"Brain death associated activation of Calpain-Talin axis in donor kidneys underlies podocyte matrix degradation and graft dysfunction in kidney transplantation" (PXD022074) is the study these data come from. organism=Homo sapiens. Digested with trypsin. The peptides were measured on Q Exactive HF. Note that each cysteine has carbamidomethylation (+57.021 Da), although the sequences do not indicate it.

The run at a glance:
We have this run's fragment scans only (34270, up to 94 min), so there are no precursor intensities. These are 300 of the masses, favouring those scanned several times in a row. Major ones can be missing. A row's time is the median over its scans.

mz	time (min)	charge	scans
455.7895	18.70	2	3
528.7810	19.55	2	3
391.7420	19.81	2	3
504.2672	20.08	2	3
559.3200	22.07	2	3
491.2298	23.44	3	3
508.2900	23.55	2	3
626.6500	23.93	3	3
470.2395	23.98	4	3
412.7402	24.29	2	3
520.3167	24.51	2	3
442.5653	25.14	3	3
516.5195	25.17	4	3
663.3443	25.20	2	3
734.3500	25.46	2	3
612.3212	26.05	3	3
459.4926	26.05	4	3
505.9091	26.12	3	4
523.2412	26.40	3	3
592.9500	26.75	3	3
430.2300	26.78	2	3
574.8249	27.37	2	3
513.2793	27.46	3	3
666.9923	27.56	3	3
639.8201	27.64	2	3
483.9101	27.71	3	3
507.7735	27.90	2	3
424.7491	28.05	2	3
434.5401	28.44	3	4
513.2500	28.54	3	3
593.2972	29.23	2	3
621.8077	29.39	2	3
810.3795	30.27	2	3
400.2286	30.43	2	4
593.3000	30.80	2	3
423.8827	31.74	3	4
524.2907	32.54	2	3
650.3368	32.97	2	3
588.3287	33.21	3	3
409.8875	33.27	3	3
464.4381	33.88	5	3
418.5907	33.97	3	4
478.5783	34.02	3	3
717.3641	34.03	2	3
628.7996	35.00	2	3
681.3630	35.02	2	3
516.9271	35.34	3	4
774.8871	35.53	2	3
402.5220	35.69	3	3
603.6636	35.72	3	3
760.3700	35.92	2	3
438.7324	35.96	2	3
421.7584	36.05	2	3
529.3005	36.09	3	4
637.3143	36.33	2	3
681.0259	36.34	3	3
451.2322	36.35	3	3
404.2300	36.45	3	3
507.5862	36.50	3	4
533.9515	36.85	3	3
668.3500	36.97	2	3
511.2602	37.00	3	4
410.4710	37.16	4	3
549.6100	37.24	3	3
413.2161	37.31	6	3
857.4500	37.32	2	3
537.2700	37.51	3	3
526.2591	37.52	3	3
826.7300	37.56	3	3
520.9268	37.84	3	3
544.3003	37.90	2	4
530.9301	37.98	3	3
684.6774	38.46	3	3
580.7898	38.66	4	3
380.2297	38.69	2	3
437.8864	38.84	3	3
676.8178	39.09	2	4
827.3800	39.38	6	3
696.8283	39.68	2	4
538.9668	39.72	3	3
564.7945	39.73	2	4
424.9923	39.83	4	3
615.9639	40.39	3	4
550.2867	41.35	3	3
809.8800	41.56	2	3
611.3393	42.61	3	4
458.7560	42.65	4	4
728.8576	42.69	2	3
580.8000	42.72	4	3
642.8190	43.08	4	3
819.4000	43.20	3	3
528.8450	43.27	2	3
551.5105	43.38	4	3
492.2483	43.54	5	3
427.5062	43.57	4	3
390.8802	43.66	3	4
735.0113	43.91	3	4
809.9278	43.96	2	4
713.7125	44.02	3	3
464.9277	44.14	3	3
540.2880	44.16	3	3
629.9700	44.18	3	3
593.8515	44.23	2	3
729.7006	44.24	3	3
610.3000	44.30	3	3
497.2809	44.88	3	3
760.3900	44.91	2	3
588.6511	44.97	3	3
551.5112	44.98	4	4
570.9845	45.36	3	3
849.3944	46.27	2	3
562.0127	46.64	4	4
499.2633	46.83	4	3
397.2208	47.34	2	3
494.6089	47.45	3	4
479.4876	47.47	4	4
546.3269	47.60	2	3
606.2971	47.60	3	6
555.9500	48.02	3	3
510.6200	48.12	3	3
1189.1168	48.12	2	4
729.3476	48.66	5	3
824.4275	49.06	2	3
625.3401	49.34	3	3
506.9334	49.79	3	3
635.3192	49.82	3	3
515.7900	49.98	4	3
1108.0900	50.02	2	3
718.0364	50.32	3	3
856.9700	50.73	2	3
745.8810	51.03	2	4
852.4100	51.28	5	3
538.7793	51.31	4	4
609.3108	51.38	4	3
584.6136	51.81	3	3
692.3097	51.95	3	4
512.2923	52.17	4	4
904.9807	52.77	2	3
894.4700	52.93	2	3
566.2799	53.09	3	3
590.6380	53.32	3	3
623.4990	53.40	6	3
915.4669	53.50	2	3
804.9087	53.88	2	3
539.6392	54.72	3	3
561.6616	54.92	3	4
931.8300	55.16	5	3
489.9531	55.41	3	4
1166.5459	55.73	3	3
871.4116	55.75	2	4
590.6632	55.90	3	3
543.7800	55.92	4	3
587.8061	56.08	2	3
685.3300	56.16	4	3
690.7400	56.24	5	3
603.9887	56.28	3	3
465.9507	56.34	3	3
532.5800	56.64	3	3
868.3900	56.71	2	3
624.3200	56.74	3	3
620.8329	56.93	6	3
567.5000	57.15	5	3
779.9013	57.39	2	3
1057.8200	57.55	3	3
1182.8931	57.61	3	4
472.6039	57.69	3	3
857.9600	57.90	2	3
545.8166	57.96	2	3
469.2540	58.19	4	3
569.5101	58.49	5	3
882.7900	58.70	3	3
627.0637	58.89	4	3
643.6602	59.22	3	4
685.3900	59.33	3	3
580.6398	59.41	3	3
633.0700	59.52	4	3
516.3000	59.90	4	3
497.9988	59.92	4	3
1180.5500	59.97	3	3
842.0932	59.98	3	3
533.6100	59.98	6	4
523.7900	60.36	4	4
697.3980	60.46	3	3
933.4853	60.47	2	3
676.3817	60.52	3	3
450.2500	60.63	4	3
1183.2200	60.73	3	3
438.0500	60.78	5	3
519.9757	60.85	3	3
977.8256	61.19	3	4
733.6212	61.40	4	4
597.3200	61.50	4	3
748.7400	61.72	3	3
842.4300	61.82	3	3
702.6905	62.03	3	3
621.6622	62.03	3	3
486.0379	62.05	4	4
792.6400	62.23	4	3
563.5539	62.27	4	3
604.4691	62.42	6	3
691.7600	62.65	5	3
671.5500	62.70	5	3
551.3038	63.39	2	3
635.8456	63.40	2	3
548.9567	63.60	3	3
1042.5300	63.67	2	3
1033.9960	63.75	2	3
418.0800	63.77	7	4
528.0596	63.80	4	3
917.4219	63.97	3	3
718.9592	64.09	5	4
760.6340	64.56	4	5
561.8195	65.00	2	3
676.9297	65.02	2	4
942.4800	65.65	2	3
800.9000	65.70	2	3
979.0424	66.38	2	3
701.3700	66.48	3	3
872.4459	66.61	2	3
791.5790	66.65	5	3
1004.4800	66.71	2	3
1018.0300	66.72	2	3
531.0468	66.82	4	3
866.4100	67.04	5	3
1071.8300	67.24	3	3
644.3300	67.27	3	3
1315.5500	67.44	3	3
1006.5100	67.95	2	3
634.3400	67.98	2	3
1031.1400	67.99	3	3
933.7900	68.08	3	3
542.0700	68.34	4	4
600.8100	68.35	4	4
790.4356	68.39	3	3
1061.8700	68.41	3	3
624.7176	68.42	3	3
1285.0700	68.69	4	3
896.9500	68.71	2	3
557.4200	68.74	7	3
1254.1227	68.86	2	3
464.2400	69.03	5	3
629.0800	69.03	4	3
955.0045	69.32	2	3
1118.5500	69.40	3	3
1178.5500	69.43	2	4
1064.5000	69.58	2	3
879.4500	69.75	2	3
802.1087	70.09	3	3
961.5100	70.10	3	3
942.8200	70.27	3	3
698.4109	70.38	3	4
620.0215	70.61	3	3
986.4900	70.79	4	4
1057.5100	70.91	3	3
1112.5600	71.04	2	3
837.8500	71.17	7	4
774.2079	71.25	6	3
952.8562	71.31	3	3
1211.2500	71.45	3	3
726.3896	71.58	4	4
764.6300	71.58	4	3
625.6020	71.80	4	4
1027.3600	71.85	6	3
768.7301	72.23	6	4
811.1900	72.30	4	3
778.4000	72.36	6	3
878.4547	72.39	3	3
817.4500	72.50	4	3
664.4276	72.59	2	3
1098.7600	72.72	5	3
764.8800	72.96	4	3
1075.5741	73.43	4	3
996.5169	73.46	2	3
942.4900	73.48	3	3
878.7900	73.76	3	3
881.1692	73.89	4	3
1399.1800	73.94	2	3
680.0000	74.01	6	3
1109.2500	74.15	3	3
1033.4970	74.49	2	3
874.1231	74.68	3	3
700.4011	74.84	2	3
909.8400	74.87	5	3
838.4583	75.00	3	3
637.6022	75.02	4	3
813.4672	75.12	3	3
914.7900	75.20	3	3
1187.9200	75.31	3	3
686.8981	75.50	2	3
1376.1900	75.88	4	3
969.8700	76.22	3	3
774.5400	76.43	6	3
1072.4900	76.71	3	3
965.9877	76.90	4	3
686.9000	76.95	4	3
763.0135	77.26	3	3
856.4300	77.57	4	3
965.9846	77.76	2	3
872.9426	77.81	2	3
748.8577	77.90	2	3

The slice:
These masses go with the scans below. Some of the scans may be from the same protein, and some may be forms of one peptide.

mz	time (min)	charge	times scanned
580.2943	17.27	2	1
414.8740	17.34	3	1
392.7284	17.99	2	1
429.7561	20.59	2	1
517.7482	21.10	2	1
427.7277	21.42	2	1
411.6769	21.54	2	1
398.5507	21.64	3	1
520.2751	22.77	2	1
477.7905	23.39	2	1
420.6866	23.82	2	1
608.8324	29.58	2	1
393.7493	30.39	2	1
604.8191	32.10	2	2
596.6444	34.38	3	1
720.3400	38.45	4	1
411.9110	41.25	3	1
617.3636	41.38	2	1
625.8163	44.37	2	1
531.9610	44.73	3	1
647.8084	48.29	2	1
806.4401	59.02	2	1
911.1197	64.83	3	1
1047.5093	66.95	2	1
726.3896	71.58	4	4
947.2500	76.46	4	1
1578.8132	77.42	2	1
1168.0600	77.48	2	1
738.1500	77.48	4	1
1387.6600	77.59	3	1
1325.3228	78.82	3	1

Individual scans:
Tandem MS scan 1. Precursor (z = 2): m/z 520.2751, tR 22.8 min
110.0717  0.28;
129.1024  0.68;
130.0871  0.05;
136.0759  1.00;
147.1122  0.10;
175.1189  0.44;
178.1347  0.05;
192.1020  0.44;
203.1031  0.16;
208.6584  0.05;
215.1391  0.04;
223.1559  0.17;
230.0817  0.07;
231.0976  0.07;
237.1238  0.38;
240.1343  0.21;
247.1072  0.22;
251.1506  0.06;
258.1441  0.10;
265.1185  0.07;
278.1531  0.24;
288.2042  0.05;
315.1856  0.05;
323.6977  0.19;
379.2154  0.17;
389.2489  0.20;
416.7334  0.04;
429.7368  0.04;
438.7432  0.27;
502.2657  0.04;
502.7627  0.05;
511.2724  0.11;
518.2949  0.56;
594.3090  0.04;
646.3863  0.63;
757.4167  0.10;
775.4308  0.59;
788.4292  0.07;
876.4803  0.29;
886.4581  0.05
Likeliest peptide: YTEKETLR (99%)
From: Probable E3 ubiquitin-protein ligase HERC4 (HERC4, Q5GLZ8)
Peak assignments:
y1 +R: 175.1189
y2 +L: 288.2042
y3 +T: 389.2489
y4 +E: 518.2949
y5 +K: 646.3863
y5^2+: 323.6977
y6 +E: 775.4308
y7 +T: 876.4803
y7^2+: 438.7432
b2 +YT: 265.1185
y5-NH3^2+: 315.1856
y6-H2O: 757.4167
y6-H2O^2+: 379.2154
y7-H2O^2+: 429.7368
b2-H2O: 247.1072
a2: 237.1238
parent-H2O^2+: 511.2724
int. TE-CO: 203.1031
int. TL: 215.1391
int. TE: 231.0976
int. EK-H2O: 240.1343
int. EK: 258.1441
immonium Y: 136.0759

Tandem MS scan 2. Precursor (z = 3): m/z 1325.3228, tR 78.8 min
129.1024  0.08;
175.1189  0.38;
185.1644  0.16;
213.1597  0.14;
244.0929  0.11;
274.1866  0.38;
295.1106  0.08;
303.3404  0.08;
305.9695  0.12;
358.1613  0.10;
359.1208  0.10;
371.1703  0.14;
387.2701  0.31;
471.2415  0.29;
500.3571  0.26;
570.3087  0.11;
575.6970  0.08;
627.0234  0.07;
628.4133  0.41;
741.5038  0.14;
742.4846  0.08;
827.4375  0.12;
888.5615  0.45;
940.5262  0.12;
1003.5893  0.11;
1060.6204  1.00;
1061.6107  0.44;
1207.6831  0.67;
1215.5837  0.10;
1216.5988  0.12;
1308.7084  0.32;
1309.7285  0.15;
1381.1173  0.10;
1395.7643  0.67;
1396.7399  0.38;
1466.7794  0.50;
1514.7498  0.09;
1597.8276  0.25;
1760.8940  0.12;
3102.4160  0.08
Likeliest peptide: LVEEVKELCDGLELENEDVYMASTFGDFIQLLVR (99%)
From: Cytosolic 10-formyltetrahydrofolate dehydrogenase (ALDH1L1, O75891)
Peak assignments:
y1 +R: 175.1189
y2 +V: 274.1866
y3 +L: 387.2701
y4 +L: 500.3571
y5 +Q: 628.4133
y6 +I: 741.5038
y7 +F: 888.5615
y8 +D: 1003.5893
y9 +G: 1060.6204
y10 +F: 1207.6831
y11 +T: 1308.7084
y12 +S: 1395.7643
y13 +A: 1466.7794
y14 +M: 1597.8276
y15 +Y: 1760.8940
b2 +LV: 213.1597
b4 +EE: 471.2415
b5 +V: 570.3087
b7 +KE: 827.4375
b8 +L: 940.5262
b10 +CD: 1215.5837
b13 +GLE: 1514.7498
a2: 185.1644
int. EN: 244.0929
int. YM: 295.1106
int. VEE: 358.1613
int. NED: 359.1208

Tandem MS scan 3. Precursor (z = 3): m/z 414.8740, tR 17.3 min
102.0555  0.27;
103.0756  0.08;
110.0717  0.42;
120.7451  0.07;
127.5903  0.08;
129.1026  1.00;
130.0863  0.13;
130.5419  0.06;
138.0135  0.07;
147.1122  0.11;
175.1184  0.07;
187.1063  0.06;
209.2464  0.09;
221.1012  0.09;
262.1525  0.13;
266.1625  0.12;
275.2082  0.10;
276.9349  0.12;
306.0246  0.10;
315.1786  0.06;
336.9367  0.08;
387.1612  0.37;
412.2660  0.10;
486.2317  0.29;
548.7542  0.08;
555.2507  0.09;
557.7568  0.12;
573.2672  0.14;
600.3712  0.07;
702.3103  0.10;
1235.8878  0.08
Likeliest peptide: DRDVSEEHKK (99%)
From: N-alpha-acetyltransferase 25, NatB auxiliary subunit (NAA25, Q14CX7)
Peak assignments:
y1 +K: 147.1122
y2 +K: 275.2082
y3 +H: 412.2660
b3 +DRD: 387.1612
b4 +V: 486.2317
b5 +S: 573.2672
b6 +E: 702.3103
b9^2+ +EHK: 548.7542
y1-H2O: 129.1026
y1-NH3: 130.0863
y4-H2O^2+: 262.1525
b5-H2O: 555.2507
int. VS: 187.1063
int. HK: 266.1625
immonium E: 102.0555
immonium H: 110.0717

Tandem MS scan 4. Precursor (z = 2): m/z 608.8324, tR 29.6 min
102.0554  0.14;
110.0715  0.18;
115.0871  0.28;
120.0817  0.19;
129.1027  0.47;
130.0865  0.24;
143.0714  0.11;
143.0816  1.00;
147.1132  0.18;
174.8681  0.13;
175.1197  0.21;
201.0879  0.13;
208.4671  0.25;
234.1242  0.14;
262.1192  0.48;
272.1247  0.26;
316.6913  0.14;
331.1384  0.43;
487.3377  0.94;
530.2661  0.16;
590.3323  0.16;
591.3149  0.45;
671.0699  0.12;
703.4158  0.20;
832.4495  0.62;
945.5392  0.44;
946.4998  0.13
Likeliest peptide: AAELETDIRAK (99%)
From: Pre-mRNA-processing factor 6 (PRPF6, O94906)
Peak assignments:
y1 +K: 147.1132
y4 +IRA: 487.3377
y6 +TD: 703.4158
y7 +E: 832.4495
y8 +L: 945.5392
b2 +AA: 143.0816
b3 +E: 272.1247
y1-H2O: 129.1027
y1-NH3: 130.0865
a2: 115.0871
int. AE: 201.0879
immonium E: 102.0554

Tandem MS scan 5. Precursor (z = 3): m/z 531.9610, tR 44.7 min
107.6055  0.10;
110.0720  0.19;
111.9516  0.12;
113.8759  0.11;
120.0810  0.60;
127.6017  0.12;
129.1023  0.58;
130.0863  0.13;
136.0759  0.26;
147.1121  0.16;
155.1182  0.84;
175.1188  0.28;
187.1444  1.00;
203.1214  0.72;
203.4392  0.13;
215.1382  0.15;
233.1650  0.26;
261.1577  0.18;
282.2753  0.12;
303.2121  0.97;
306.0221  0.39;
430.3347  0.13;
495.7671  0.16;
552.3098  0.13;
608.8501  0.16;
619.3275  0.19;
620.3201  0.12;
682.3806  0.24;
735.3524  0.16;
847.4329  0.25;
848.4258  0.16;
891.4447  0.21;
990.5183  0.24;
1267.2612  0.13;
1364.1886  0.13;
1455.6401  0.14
Likeliest peptide: VMFLLVDKETDKR (99%)
From: Na(+)/H(+) exchange regulatory cofactor NHE-RF3 (PDZK1, Q5T2W1) (or a close relative)
Peak assignments:
y1 +R: 175.1188
y2 +K: 303.2121
y7: 891.4447
y8 +V: 990.5183
y8^2+: 495.7671
y9^2+ +L: 552.3098
y10^2+ +L: 608.8501
y11^2+ +F: 682.3806
a2: 203.1214
immonium F: 120.0810

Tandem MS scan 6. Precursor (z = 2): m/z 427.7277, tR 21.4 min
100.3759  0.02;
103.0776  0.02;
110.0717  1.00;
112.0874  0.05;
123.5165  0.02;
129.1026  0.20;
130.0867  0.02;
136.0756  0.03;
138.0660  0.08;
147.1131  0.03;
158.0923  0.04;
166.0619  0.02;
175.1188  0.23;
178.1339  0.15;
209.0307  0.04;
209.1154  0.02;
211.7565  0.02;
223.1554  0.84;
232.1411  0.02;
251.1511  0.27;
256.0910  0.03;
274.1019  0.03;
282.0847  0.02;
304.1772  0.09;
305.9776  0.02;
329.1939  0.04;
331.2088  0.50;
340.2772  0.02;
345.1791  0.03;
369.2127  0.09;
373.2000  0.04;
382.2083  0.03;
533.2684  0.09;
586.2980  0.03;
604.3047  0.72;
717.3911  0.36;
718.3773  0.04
Likeliest peptide: HIASDVGR (99%)
From: Sorting nexin-29 (SNX29, Q8TEQ0)
Peak assignments:
y1 +R: 175.1188
y2 +G: 232.1411
y3 +V: 331.2088
y5 +SD: 533.2684
y6 +A: 604.3047
y7 +I: 717.3911
b2 +HI: 251.1511
y1-NH3: 158.0923
y6-H2O: 586.2980
b3-H2O: 304.1772
a2: 223.1554
int. ASD-H2O: 256.0910
int. ASD: 274.1019
immonium H: 110.0717
immonium R-NH3: 112.0874

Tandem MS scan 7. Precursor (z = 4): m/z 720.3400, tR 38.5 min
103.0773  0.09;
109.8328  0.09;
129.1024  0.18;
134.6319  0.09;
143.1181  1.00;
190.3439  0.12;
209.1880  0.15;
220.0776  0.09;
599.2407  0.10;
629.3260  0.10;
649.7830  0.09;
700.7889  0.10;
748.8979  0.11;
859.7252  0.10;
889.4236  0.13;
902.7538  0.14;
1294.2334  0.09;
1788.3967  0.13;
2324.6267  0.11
Likeliest peptide: no confident match

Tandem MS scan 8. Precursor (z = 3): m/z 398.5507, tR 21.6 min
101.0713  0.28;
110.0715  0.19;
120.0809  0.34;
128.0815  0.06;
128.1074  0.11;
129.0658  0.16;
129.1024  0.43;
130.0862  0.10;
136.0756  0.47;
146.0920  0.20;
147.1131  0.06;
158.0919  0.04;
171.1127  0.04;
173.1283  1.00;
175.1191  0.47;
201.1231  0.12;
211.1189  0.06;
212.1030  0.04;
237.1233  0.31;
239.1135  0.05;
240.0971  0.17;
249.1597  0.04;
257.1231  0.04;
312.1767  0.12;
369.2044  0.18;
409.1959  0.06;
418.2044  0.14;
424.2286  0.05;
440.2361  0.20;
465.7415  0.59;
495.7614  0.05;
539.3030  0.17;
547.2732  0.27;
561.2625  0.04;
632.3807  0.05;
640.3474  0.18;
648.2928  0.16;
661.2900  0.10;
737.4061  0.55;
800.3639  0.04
Likeliest peptide: TVQQPTVQHR (99%)
From: a variant or close relative of Matrilin-2 (MATN2, O00339)
Peak assignments:
y1 +R: 175.1191
y2 +H: 312.1767
y3 +Q: 440.2361
y4 +V: 539.3030
y5 +T: 640.3474
y6 +P: 737.4061
y6^2+: 369.2044
b2 +TV: 201.1231
y1-NH3: 158.0919
y7-H2O^2+: 424.2286
a2: 173.1283
int. QQ: 257.1231
immonium Q: 101.0713
immonium H: 110.0715

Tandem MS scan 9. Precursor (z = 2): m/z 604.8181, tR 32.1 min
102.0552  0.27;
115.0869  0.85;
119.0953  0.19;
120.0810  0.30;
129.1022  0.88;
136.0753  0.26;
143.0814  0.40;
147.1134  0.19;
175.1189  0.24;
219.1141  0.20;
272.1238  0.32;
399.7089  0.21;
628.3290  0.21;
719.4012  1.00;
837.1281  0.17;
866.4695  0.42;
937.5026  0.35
Likeliest peptide: AAEAFSELSKR (99%)
From: Epidermal growth factor receptor kinase substrate 8 (EPS8, Q12929)
Peak assignments:
y1 +R: 175.1189
y6: 719.4012
y7 +F: 866.4695
y8 +A: 937.5026
b2 +AA: 143.0814
b3 +E: 272.1238
a2: 115.0869
int. AF: 219.1141
immonium E: 102.0552
immonium F: 120.0810

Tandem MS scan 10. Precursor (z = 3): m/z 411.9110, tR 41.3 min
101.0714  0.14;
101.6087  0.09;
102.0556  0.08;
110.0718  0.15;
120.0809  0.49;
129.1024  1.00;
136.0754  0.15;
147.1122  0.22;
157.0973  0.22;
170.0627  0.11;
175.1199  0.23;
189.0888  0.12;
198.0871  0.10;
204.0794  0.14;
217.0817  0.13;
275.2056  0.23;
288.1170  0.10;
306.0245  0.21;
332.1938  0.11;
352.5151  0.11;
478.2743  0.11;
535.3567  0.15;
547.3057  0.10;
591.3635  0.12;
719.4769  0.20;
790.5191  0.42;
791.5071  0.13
Likeliest peptide: VGASEAALFLKK (99%)
From: Epidermal growth factor receptor substrate 15-like 1 (EPS15L1, Q9UBC2)
Peak assignments:
y1 +K: 147.1122
y2 +K: 275.2056
y4 +FL: 535.3567
y6 +AL: 719.4769
y7 +A: 790.5191
b2 +VG: 157.0973
a2: 129.1024
int. SE: 217.0817
int. ASE: 288.1170
int. ALF: 332.1938
immonium E: 102.0556
immonium F: 120.0809

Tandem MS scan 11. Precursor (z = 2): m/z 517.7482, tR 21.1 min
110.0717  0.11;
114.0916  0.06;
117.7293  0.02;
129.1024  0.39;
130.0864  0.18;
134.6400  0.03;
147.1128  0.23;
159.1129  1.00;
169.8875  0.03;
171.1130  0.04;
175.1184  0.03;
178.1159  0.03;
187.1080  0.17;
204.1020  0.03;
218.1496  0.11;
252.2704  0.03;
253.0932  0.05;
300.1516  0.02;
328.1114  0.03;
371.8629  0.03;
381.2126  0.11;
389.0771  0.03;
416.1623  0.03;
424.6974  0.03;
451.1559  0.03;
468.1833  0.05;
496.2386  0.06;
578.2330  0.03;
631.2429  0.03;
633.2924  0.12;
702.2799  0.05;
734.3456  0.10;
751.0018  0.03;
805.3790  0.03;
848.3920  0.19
Likeliest peptide: SVNTHDYAK (99%)
From: Matrilin-2 (MATN2, O00339)
Peak assignments:
y1 +K: 147.1128
y2 +A: 218.1496
y3 +Y: 381.2126
y4 +D: 496.2386
y5 +H: 633.2924
y6 +T: 734.3456
y7 +N: 848.3920
y7^2+: 424.6974
b2 +SV: 187.1080
y1-H2O: 129.1024
y1-NH3: 130.0864
a2: 159.1129
int. HD: 253.0932
int. NTHD: 468.1833
immonium H: 110.0717

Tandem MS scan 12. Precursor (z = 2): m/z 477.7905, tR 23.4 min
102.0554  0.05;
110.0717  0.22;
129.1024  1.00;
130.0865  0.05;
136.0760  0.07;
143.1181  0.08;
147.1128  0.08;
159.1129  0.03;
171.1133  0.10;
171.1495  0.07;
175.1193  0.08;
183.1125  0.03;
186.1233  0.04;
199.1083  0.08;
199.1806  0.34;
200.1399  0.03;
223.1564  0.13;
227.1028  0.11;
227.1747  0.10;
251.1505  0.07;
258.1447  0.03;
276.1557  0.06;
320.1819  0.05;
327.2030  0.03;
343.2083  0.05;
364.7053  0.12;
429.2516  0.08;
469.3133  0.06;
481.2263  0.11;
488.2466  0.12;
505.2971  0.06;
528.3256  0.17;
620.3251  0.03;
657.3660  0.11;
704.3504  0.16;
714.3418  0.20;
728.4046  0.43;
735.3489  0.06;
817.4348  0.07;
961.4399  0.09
Likeliest peptide: LIAEGKAPR (99%)
From: Cytosolic 10-formyltetrahydrofolate dehydrogenase (ALDH1L1, O75891)
Peak assignments:
y1 +R: 175.1193
y3 +AP: 343.2083
y5 +GK: 528.3256
y6 +E: 657.3660
y7 +A: 728.4046
y7^2+: 364.7053
b2 +LI: 227.1747
y6-H2O^2+: 320.1819
a2: 199.1806
immonium E: 102.0554

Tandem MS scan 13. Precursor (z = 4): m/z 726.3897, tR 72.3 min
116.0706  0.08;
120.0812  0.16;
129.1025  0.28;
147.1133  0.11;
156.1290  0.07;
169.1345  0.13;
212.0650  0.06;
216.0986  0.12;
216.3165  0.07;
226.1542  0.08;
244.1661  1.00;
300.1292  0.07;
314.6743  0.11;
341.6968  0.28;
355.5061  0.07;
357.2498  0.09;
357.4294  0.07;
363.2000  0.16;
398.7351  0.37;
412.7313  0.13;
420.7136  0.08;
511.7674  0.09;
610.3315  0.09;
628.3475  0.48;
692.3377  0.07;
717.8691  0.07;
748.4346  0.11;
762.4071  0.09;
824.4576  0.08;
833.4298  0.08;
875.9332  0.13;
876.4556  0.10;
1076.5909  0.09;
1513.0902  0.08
Likeliest peptide: LWLNISPGKDVNADTILHYHQELPK picked at isotope +1 (50%)
From: Unconventional myosin-VIIb (MYO7B, Q6PIF6), if the peptide is right
Peak assignments:
y1 +K: 147.1133
y2 +P: 244.1661
y3 +L: 357.2498
b14^2+: 762.4071
y1-H2O: 129.1025
y2-H2O: 226.1542

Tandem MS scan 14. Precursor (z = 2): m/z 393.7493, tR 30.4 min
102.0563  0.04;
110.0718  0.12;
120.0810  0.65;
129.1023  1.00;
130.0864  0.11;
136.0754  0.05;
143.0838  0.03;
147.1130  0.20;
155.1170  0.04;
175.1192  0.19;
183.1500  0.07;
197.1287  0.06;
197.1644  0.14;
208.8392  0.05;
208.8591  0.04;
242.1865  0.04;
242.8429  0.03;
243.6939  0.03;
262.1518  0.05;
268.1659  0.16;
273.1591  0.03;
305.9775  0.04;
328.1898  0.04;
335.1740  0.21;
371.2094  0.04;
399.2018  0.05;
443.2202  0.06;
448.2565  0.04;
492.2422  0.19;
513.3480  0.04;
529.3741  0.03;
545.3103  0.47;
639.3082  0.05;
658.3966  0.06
Likeliest peptide: KLPIGMK (99%)
From: AP-3 complex subunit beta-1 (AP3B1, O00203)
Peak assignments:
y1 +K: 147.1130
y3 +GM: 335.1740
y4 +I: 448.2565
y5 +P: 545.3103
y5^2+: 273.1591
y6 +L: 658.3966
b2 +KL: 242.1865
y1-H2O: 129.1023
y1-NH3: 130.0864
int. PIG: 268.1659

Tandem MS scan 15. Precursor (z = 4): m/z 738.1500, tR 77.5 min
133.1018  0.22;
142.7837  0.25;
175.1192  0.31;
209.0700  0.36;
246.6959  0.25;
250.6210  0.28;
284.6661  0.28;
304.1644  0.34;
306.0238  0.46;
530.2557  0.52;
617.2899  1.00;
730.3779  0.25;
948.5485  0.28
Likeliest peptide: GLETHLIALKLEELILEDTSLSPEER picked at isotope +1 (60%)
From: N-alpha-acetyltransferase 25, NatB auxiliary subunit (NAA25, Q14CX7), if the peptide is right
Peak assignments:
y1 +R: 175.1192
y2 +E: 304.1644
y4 +PE: 530.2557
y5 +S: 617.2899
y6 +L: 730.3779
b9: 948.5485

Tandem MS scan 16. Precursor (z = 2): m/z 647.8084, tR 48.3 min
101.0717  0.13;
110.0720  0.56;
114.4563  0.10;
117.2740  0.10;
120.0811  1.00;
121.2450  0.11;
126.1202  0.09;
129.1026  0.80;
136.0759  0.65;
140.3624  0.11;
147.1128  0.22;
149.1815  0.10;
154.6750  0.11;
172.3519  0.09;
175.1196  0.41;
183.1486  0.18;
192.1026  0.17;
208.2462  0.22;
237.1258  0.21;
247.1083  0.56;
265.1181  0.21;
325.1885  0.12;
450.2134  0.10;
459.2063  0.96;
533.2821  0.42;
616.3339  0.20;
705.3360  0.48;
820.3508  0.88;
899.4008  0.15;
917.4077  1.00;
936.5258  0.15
Likeliest peptide: no confident match

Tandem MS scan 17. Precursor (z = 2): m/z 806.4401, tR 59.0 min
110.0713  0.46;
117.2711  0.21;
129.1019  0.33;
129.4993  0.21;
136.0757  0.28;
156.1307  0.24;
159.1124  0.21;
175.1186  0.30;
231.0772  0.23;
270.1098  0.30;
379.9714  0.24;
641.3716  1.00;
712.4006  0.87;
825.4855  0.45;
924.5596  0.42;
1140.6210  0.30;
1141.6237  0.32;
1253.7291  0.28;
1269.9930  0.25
Likeliest peptide: ESAALSEVLAGPLAQR (90%)
From: Rho GTPase-activating protein 4 (ARHGAP4, P98171)
Peak assignments:
y1 +R: 175.1186
y6: 641.3716
y7 +A: 712.4006
y8 +L: 825.4855
y9 +V: 924.5596
y11 +SE: 1140.6210
y12 +L: 1253.7291
b3-H2O: 270.1098
y11 isotope: 1141.6237

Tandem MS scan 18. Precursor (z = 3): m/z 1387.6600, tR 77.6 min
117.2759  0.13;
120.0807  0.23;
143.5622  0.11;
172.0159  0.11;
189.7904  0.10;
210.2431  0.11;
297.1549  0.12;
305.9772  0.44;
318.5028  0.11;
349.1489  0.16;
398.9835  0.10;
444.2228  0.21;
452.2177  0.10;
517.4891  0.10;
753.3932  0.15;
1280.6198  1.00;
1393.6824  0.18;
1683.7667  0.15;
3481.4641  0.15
Likeliest peptide: GGFSIFWADDGLDTGDLLLQKECEVLPDDTVSTLYNR picked at isotope +1 (30%); else GGFSIFWADDGLDTGDLLLQ(deam)KECEVLPDDTVSTLYNR (30%)
From: Cytosolic 10-formyltetrahydrofolate dehydrogenase (ALDH1L1, O75891), if the peptide is right
Peak assignments for the leading candidate:
y3 +YNR: 452.2177
y6 +STL: 753.3932
y11: 1280.6198
y12 +L: 1393.6824
b4: 349.1489
b5-H2O: 444.2228
immonium F: 120.0807

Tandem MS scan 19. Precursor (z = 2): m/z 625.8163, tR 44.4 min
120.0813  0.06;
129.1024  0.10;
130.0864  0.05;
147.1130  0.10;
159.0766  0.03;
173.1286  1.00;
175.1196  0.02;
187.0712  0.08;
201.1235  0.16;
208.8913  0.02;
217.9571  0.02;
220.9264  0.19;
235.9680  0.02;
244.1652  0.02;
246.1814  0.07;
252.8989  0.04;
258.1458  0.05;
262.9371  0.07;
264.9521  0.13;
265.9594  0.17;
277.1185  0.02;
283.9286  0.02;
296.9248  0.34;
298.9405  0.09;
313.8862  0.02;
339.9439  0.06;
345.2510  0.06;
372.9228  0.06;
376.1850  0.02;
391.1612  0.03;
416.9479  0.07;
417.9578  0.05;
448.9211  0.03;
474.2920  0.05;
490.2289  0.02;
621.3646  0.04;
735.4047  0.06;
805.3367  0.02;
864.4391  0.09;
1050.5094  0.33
Likeliest peptide: SLGEENFEVVK (99%)
From: Matrilin-2 (MATN2, O00339)
Peak assignments:
y1 +K: 147.1130
y2 +V: 246.1814
y3 +V: 345.2510
y4 +E: 474.2920
y5 +F: 621.3646
y6 +N: 735.4047
y7 +E: 864.4391
y9 +GE: 1050.5094
b2 +SL: 201.1235
b3 +G: 258.1458
y1-H2O: 129.1024
y1-NH3: 130.0864
a2: 173.1286
int. GE-CO: 159.0766
int. GE: 187.0712
int. FE: 277.1185
int. FEV: 376.1850
int. ENF: 391.1612
int. NFEV: 490.2289
immonium F: 120.0813

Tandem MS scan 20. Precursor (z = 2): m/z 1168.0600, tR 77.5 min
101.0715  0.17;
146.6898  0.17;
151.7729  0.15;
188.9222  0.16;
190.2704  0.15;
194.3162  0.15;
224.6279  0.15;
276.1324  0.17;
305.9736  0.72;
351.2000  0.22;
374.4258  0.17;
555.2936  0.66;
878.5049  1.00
Likeliest peptide: VFQCLCEDQLYPLIGFFGK picked at isotope +1 (25%); else VFQCLCEDQ(deam)LYPLIGFFGK (20%); else VFQ(deam)CLCEDQLYPLIGFFGK (15%)
From: Solute carrier family 12 member 3 (SLC12A3, P55017), if the peptide is right
Peak assignments for the leading candidate:
y3 +FGK: 351.2000
y5 +GF: 555.2936
y8 +PLI: 878.5049
int. FQ: 276.1324
immonium Q: 101.0715

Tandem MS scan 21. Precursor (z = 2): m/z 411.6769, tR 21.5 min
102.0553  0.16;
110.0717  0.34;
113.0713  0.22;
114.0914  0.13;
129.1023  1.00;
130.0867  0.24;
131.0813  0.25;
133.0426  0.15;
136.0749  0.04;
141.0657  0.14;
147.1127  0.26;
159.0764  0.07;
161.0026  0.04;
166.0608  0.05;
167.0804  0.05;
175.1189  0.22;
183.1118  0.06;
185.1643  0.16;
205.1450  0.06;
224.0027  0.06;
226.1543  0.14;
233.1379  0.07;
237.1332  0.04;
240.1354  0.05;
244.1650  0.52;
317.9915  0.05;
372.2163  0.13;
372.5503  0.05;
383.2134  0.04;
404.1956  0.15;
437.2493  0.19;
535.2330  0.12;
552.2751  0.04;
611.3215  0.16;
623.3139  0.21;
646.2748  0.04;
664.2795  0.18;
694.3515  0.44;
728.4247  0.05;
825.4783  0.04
Likeliest peptide: GTEMCPK (99%)
From: Pre-mRNA-processing factor 6 (PRPF6, O94906)
Peak assignments:
y1 +K: 147.1127
y2 +P: 244.1650
y3 +C: 404.1956
y4 +M: 535.2330
y5 +E: 664.2795
b2 +GT: 159.0764
y1-H2O: 129.1023
y1-NH3: 130.0867
y2-H2O: 226.1543
b2-H2O: 141.0657
a2: 131.0813
immonium E: 102.0553
immonium C(cam): 133.0426

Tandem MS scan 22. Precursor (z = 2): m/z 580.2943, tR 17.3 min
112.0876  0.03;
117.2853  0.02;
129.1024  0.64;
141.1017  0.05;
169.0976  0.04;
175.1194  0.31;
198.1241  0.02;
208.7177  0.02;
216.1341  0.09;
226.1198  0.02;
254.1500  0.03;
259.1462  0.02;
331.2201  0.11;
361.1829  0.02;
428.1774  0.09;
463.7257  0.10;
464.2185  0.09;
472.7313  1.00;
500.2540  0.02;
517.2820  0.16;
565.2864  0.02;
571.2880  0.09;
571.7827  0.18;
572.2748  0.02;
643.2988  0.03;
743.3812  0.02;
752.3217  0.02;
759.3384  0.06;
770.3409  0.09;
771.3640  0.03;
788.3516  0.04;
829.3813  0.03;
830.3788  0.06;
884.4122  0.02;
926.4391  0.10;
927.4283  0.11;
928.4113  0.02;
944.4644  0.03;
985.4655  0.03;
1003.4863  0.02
Likeliest peptide: SKPAGSDGERR (90%)
From: Heterogeneous nuclear ribonucleoprotein U-like protein 2 (HNRNPUL2, Q1KMD3)
Peak assignments:
y1 +R: 175.1194
y2 +R: 331.2201
y4 +GE: 517.2820
y9: 944.4644
y9^2+: 472.7313
b2 +SK: 216.1341
b7: 643.2988
b9 +GE: 829.3813
b10 +R: 985.4655
y4-NH3: 500.2540
y7-NH3: 759.3384
y8-NH3: 830.3788
y9-H2O: 926.4391
y9-NH3: 927.4283
y9-H2O^2+: 463.7257
y9-NH3^2+: 464.2185
b2-H2O: 198.1241
parent-H2O^2+: 571.2880
parent-NH3^2+: 571.7827
int. PA-CO: 141.1017
int. PA: 169.0976
int. PAG: 226.1198
int. PAGSD: 428.1774
immonium R-NH3: 112.0876

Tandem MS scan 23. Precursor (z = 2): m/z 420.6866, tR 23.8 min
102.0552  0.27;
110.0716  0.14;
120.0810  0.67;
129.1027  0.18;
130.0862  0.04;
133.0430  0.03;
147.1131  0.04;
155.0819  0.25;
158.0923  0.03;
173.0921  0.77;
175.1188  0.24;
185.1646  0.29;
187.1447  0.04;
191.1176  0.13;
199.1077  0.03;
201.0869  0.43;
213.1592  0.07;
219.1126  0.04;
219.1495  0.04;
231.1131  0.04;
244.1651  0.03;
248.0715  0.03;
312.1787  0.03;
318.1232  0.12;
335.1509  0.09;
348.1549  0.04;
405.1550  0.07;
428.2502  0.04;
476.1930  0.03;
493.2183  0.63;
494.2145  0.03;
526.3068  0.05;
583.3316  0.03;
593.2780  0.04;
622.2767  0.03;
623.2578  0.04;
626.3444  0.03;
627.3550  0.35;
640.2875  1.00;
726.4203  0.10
Likeliest peptide: AEFASCR (95%)
From: VPS35 endosomal protein-sorting factor-like (VPS35L, Q7Z3J2)
Peak assignments:
y1 +R: 175.1188
y2 +C: 335.1509
y4 +AS: 493.2183
y5 +F: 640.2875
b2 +AE: 201.0869
b3 +F: 348.1549
y1-NH3: 158.0923
y2-NH3: 318.1232
y3-NH3: 405.1550
y4-NH3: 476.1930
y5-H2O: 622.2767
y5-NH3: 623.2578
a2: 173.0921
int. FA-CO: 191.1176
int. FA: 219.1126
int. SC: 248.0715
immonium E: 102.0552
immonium F: 120.0810
immonium C(cam): 133.0430

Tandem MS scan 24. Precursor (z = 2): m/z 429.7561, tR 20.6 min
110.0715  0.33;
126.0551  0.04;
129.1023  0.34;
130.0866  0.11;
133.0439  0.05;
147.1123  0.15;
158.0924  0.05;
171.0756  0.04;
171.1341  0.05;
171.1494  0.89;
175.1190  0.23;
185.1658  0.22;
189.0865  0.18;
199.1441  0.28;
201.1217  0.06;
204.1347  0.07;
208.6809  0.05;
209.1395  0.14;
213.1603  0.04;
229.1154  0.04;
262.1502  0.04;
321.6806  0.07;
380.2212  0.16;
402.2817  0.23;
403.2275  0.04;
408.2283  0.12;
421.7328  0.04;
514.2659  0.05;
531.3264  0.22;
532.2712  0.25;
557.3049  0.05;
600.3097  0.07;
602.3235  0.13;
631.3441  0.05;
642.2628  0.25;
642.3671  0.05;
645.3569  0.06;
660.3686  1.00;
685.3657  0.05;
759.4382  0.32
Likeliest peptide: VVEEVRK (99%)
From: Cytosolic 10-formyltetrahydrofolate dehydrogenase (ALDH1L1, O75891)
Peak assignments:
y1 +K: 147.1123
y3 +VR: 402.2817
y4 +E: 531.3264
y5 +E: 660.3686
y6 +V: 759.4382
y6^2+: 380.2212
b2 +VV: 199.1441
y1-H2O: 129.1023
y1-NH3: 130.0866
y5-H2O^2+: 321.6806
a2: 171.1494
int. EEVR: 514.2659

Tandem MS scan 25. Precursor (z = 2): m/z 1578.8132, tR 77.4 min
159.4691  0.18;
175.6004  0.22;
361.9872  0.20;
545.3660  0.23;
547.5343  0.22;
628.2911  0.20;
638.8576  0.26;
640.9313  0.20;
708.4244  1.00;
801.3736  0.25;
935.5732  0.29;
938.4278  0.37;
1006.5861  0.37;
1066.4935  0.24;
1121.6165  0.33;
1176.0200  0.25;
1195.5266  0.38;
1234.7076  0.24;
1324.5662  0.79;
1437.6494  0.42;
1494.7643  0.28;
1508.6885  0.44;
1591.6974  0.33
Likeliest peptide: LADLMEQHQEELATIEALDAGAVYTLALK (90%)
From: Cytosolic 10-formyltetrahydrofolate dehydrogenase (ALDH1L1, O75891)
Peak assignments:
y5: 545.3660
y6 +Y: 708.4244
y9 +GAV: 935.5732
y10 +A: 1006.5861
y11 +D: 1121.6165
y12 +L: 1234.7076
b7: 801.3736
b8 +H: 938.4278
b9 +Q: 1066.4935
b10 +E: 1195.5266
b11 +E: 1324.5662
b12 +L: 1437.6494
b13 +A: 1508.6885

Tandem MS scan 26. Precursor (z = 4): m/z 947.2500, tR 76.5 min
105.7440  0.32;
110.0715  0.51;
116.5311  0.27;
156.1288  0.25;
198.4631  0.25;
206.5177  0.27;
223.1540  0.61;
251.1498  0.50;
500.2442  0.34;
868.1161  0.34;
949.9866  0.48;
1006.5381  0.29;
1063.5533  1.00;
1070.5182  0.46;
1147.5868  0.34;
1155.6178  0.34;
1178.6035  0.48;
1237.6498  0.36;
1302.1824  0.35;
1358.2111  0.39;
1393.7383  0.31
Likeliest peptide: HLSTGTMTGLAIQYALNIAFSEAEGARPLRENVPR picked at isotope +2 (55%)
From: Matrilin-2 (MATN2, O00339), if the peptide is right
Peak assignments:
y12: 1393.7383
y17^2+: 949.9866
y18^2+ +I: 1006.5381
y19^2+ +N: 1063.5533
y21^2+ +AL: 1155.6178
y33^3+: 1178.6035
b2 +HL: 251.1498
b10^2+: 500.2442
b11 +A: 1070.5182
a2: 223.1540
immonium H: 110.0715

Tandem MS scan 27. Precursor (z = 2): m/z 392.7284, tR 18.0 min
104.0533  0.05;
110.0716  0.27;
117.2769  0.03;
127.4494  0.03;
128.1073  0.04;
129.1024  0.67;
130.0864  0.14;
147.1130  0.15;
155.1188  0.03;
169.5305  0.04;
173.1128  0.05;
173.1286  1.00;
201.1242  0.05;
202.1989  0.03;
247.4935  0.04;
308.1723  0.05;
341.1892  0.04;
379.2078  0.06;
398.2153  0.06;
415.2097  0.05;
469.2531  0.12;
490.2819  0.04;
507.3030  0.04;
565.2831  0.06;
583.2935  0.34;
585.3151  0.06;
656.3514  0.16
Likeliest peptide: KAVAHMK (99%)
From: Matrilin-2 (MATN2, O00339)
Peak assignments:
y1 +K: 147.1130
y3 +HM: 415.2097
y5 +VA: 585.3151
y6 +A: 656.3514
b5: 507.3030
y1-H2O: 129.1024
y1-NH3: 130.0864
int. VAH: 308.1723
int. AVAH: 379.2078
immonium M: 104.0533
immonium H: 110.0716

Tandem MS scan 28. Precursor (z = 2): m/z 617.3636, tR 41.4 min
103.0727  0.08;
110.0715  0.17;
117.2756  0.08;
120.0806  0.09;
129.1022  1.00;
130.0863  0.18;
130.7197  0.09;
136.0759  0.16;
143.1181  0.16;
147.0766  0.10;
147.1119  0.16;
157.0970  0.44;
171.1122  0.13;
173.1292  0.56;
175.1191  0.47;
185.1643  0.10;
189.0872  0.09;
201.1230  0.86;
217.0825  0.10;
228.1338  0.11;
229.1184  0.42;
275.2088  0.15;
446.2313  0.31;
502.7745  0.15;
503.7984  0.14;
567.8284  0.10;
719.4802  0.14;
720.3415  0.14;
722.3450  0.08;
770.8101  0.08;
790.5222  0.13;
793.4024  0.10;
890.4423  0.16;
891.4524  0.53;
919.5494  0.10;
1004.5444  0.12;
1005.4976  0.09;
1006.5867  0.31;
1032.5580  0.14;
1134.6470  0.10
The same neutral mass as scan 10, in a different charge state and at about the same time. The peaks in common include that scan's b2, y1, y2, y6 and y7.
Likeliest peptide: VGASEAALFLKK (99%)
From: Epidermal growth factor receptor substrate 15-like 1 (EPS15L1, Q9UBC2)
Peak assignments:
y1 +K: 147.1119
y2 +K: 275.2088
y6: 719.4802
y7 +A: 790.5222
y8 +E: 919.5494
y9 +S: 1006.5867
y9^2+: 503.7984
y11 +GA: 1134.6470
y11^2+: 567.8284
b2 +VG: 157.0970
b3 +A: 228.1338
y1-NH3: 130.0863
a2: 129.1022
immonium F: 120.0806

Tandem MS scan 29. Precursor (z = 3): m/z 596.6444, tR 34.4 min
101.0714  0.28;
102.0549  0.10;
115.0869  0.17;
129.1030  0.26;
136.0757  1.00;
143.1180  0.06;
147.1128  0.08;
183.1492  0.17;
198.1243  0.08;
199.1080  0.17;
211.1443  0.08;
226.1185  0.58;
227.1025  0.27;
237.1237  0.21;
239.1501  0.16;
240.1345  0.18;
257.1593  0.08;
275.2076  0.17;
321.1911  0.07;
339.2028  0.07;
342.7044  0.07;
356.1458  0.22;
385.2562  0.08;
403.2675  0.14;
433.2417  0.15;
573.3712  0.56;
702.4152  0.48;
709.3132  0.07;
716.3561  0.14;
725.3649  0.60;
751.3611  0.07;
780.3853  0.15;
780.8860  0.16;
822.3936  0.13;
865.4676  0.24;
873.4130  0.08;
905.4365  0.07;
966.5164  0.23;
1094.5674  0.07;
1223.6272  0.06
Likeliest peptide: LPQPEEGATYEGIQKK (50%); else IPQPEEGATYEGIQKK (50%)
From: Cytosolic 10-formyltetrahydrofolate dehydrogenase (ALDH1L1, O75891) (or a close relative)
Peak assignments for the leading candidate:
y1 +K: 147.1128
y2 +K: 275.2076
y3 +Q: 403.2675
y5 +GI: 573.3712
y6 +E: 702.4152
y7^2+ +Y: 433.2417
y8 +T: 966.5164
y11 +EGA: 1223.6272
y13^2+ +PE: 725.3649
b2 +LP: 211.1443
b3 +Q: 339.2028
b7: 751.3611
b8 +A: 822.3936
y1-H2O: 129.1030
y3-H2O: 385.2562
y6-H2O^2+: 342.7044
y13-H2O^2+: 716.3561
y14-H2O^2+: 780.3853
y14-NH3^2+: 780.8860
b3-H2O: 321.1911
b9-H2O: 905.4365
a2: 183.1492
int. PQ-CO: 198.1243
int. PE-CO: 199.1080
int. PQ: 226.1185
int. PE: 227.1025
int. QK: 257.1593
int. PEE: 356.1458
immonium Q: 101.0714
immonium E: 102.0549
immonium Y: 136.0757

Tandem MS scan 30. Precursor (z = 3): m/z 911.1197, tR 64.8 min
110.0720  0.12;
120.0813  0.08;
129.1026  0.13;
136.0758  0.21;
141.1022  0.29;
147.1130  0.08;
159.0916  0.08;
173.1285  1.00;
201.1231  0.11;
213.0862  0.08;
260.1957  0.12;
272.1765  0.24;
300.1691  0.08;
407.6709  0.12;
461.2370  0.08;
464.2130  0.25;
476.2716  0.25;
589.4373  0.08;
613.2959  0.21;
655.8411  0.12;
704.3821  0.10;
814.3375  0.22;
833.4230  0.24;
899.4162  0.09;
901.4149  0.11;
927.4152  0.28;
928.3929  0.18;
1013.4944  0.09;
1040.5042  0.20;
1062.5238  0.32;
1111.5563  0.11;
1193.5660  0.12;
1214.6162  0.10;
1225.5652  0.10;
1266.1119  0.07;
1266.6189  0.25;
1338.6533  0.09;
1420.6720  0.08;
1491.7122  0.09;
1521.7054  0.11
Likeliest peptide: SIPDTYAEHLIAGGLMTQEEVSEIK (90%)
From: 2-oxoadipate dehydrogenase complex component E1 (DHTKD1, Q96HY7)
Peak assignments:
y1 +K: 147.1130
y2 +I: 260.1957
y4 +SE: 476.2716
y6 +EV: 704.3821
y7 +E: 833.4230
y9 +TQ: 1062.5238
y10 +M: 1193.5660
y13 +GGL: 1420.6720
y14 +A: 1491.7122
y23^2+: 1266.1119
b2 +SI: 201.1231
y1-H2O: 129.1026
a2: 173.1285
int. PD: 213.0862
immonium H: 110.0720
immonium Y: 136.0758

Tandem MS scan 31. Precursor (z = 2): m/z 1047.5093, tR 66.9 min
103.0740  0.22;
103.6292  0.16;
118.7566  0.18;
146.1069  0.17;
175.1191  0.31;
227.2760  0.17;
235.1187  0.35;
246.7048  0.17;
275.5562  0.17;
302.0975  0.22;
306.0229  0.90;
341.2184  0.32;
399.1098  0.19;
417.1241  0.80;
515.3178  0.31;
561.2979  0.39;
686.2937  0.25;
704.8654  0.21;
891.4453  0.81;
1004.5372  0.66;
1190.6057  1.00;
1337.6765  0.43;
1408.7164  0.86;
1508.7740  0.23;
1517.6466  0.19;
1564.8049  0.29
Likeliest peptide: N(deam)GEDLGVAFWISKDSLADR (95%)
From: Heterogeneous nuclear ribonucleoprotein U-like protein 2 (HNRNPUL2, Q1KMD3)
Peak assignments:
y1 +R: 175.1191
y5: 561.2979
y8 +SKD: 891.4453
y9 +I: 1004.5372
y10 +W: 1190.6057
y11 +F: 1337.6765
y12 +A: 1408.7164
y12^2+: 704.8654
y14 +GV: 1564.8049
b3 +N(deam)GE: 302.0975
b4 +D: 417.1241
b7 +LGV: 686.2937
b4-H2O: 399.1098
int. LGVA: 341.2184

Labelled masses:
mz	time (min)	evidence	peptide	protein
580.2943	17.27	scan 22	SKPAGSDGERR	HNRNPUL2
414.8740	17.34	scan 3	DRDVSEEHKK	NAA25
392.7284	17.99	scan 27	KAVAHMK	MATN2
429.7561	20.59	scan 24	VVEEVRK	ALDH1L1
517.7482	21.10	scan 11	SVNTHDYAK	MATN2
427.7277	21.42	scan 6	HIASDVGR	SNX29
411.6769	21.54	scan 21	GTEMCPK	PRPF6
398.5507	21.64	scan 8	TVQQPTVQHR	a variant or close relative of MATN2
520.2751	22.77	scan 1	YTEKETLR	HERC4
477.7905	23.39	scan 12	LIAEGKAPR	ALDH1L1
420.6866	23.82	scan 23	AEFASCR	VPS35L
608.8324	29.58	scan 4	AAELETDIRAK	PRPF6
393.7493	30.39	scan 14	KLPIGMK	AP3B1
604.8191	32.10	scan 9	AAEAFSELSKR	EPS8
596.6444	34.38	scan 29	LPQPEEGATYEGIQKK (I or L uncertain)	ALDH1L1 (or a close relative)
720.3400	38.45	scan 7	unlabelled	-
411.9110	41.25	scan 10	VGASEAALFLKK	EPS15L1
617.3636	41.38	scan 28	VGASEAALFLKK	EPS15L1
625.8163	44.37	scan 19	SLGEENFEVVK	MATN2
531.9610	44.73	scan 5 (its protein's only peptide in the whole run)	VMFLLVDKETDKR	PDZK1 (or a close relative) (rests on one peptide)
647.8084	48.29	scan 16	unlabelled	-
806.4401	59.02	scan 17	ESAALSEVLAGPLAQR	ARHGAP4
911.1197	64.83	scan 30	SIPDTYAEHLIAGGLMTQEEVSEIK	DHTKD1
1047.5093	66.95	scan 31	N(deam)GEDLGVAFWISKDSLADR	HNRNPUL2
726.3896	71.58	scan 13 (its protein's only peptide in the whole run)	LWLNISPGKDVNADTILHYHQELPK picked at isotope +1 (uncertain)	MYO7B, if the peptide is right (rests on one peptide)
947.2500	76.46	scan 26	HLSTGTMTGLAIQYALNIAFSEAEGARPLRENVPR picked at isotope +2 (uncertain)	MATN2, if the peptide is right
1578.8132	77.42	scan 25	LADLMEQHQEELATIEALDAGAVYTLALK	ALDH1L1
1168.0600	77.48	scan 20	VFQCLCEDQLYPLIGFFGK picked at isotope +1 (only a guess)	SLC12A3, if the peptide is right
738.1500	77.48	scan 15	GLETHLIALKLEELILEDTSLSPEER picked at isotope +1 (uncertain)	NAA25, if the peptide is right
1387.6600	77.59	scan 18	GGFSIFWADDGLDTGDLLLQKECEVLPDDTVSTLYNR picked at isotope +1 (only a guess)	ALDH1L1, if the peptide is right
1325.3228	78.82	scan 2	LVEEVKELCDGLELENEDVYMASTFGDFIQLLVR	ALDH1L1

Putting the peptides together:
- Scans 2, 12, 24, 25 and 29: 5 peptides of Cytosolic 10-formyltetrahydrofolate dehydrogenase (ALDH1L1, O75891). These scans cover residues 182-206, 360-393, 492-520 and 727-733 of its 902 residues. 1 of the peptides could also come from a close relative. Scan 18 may belong here too.
- Scans 4 and 21: 2 peptides of Pre-mRNA-processing factor 6 (PRPF6, O94906). These scans cover residues 335-341 and 379-389 of its 941 residues.
- Scans 8, 11, 19 and 27: 4 peptides of Matrilin-2 (MATN2, O00339) or of its close relatives. Scan 26 may belong here too.
- Scans 22 and 31: 2 peptides of Heterogeneous nuclear ribonucleoprotein U-like protein 2 (HNRNPUL2, Q1KMD3). These scans cover residues 188-198 and 379-397 of its 747 residues.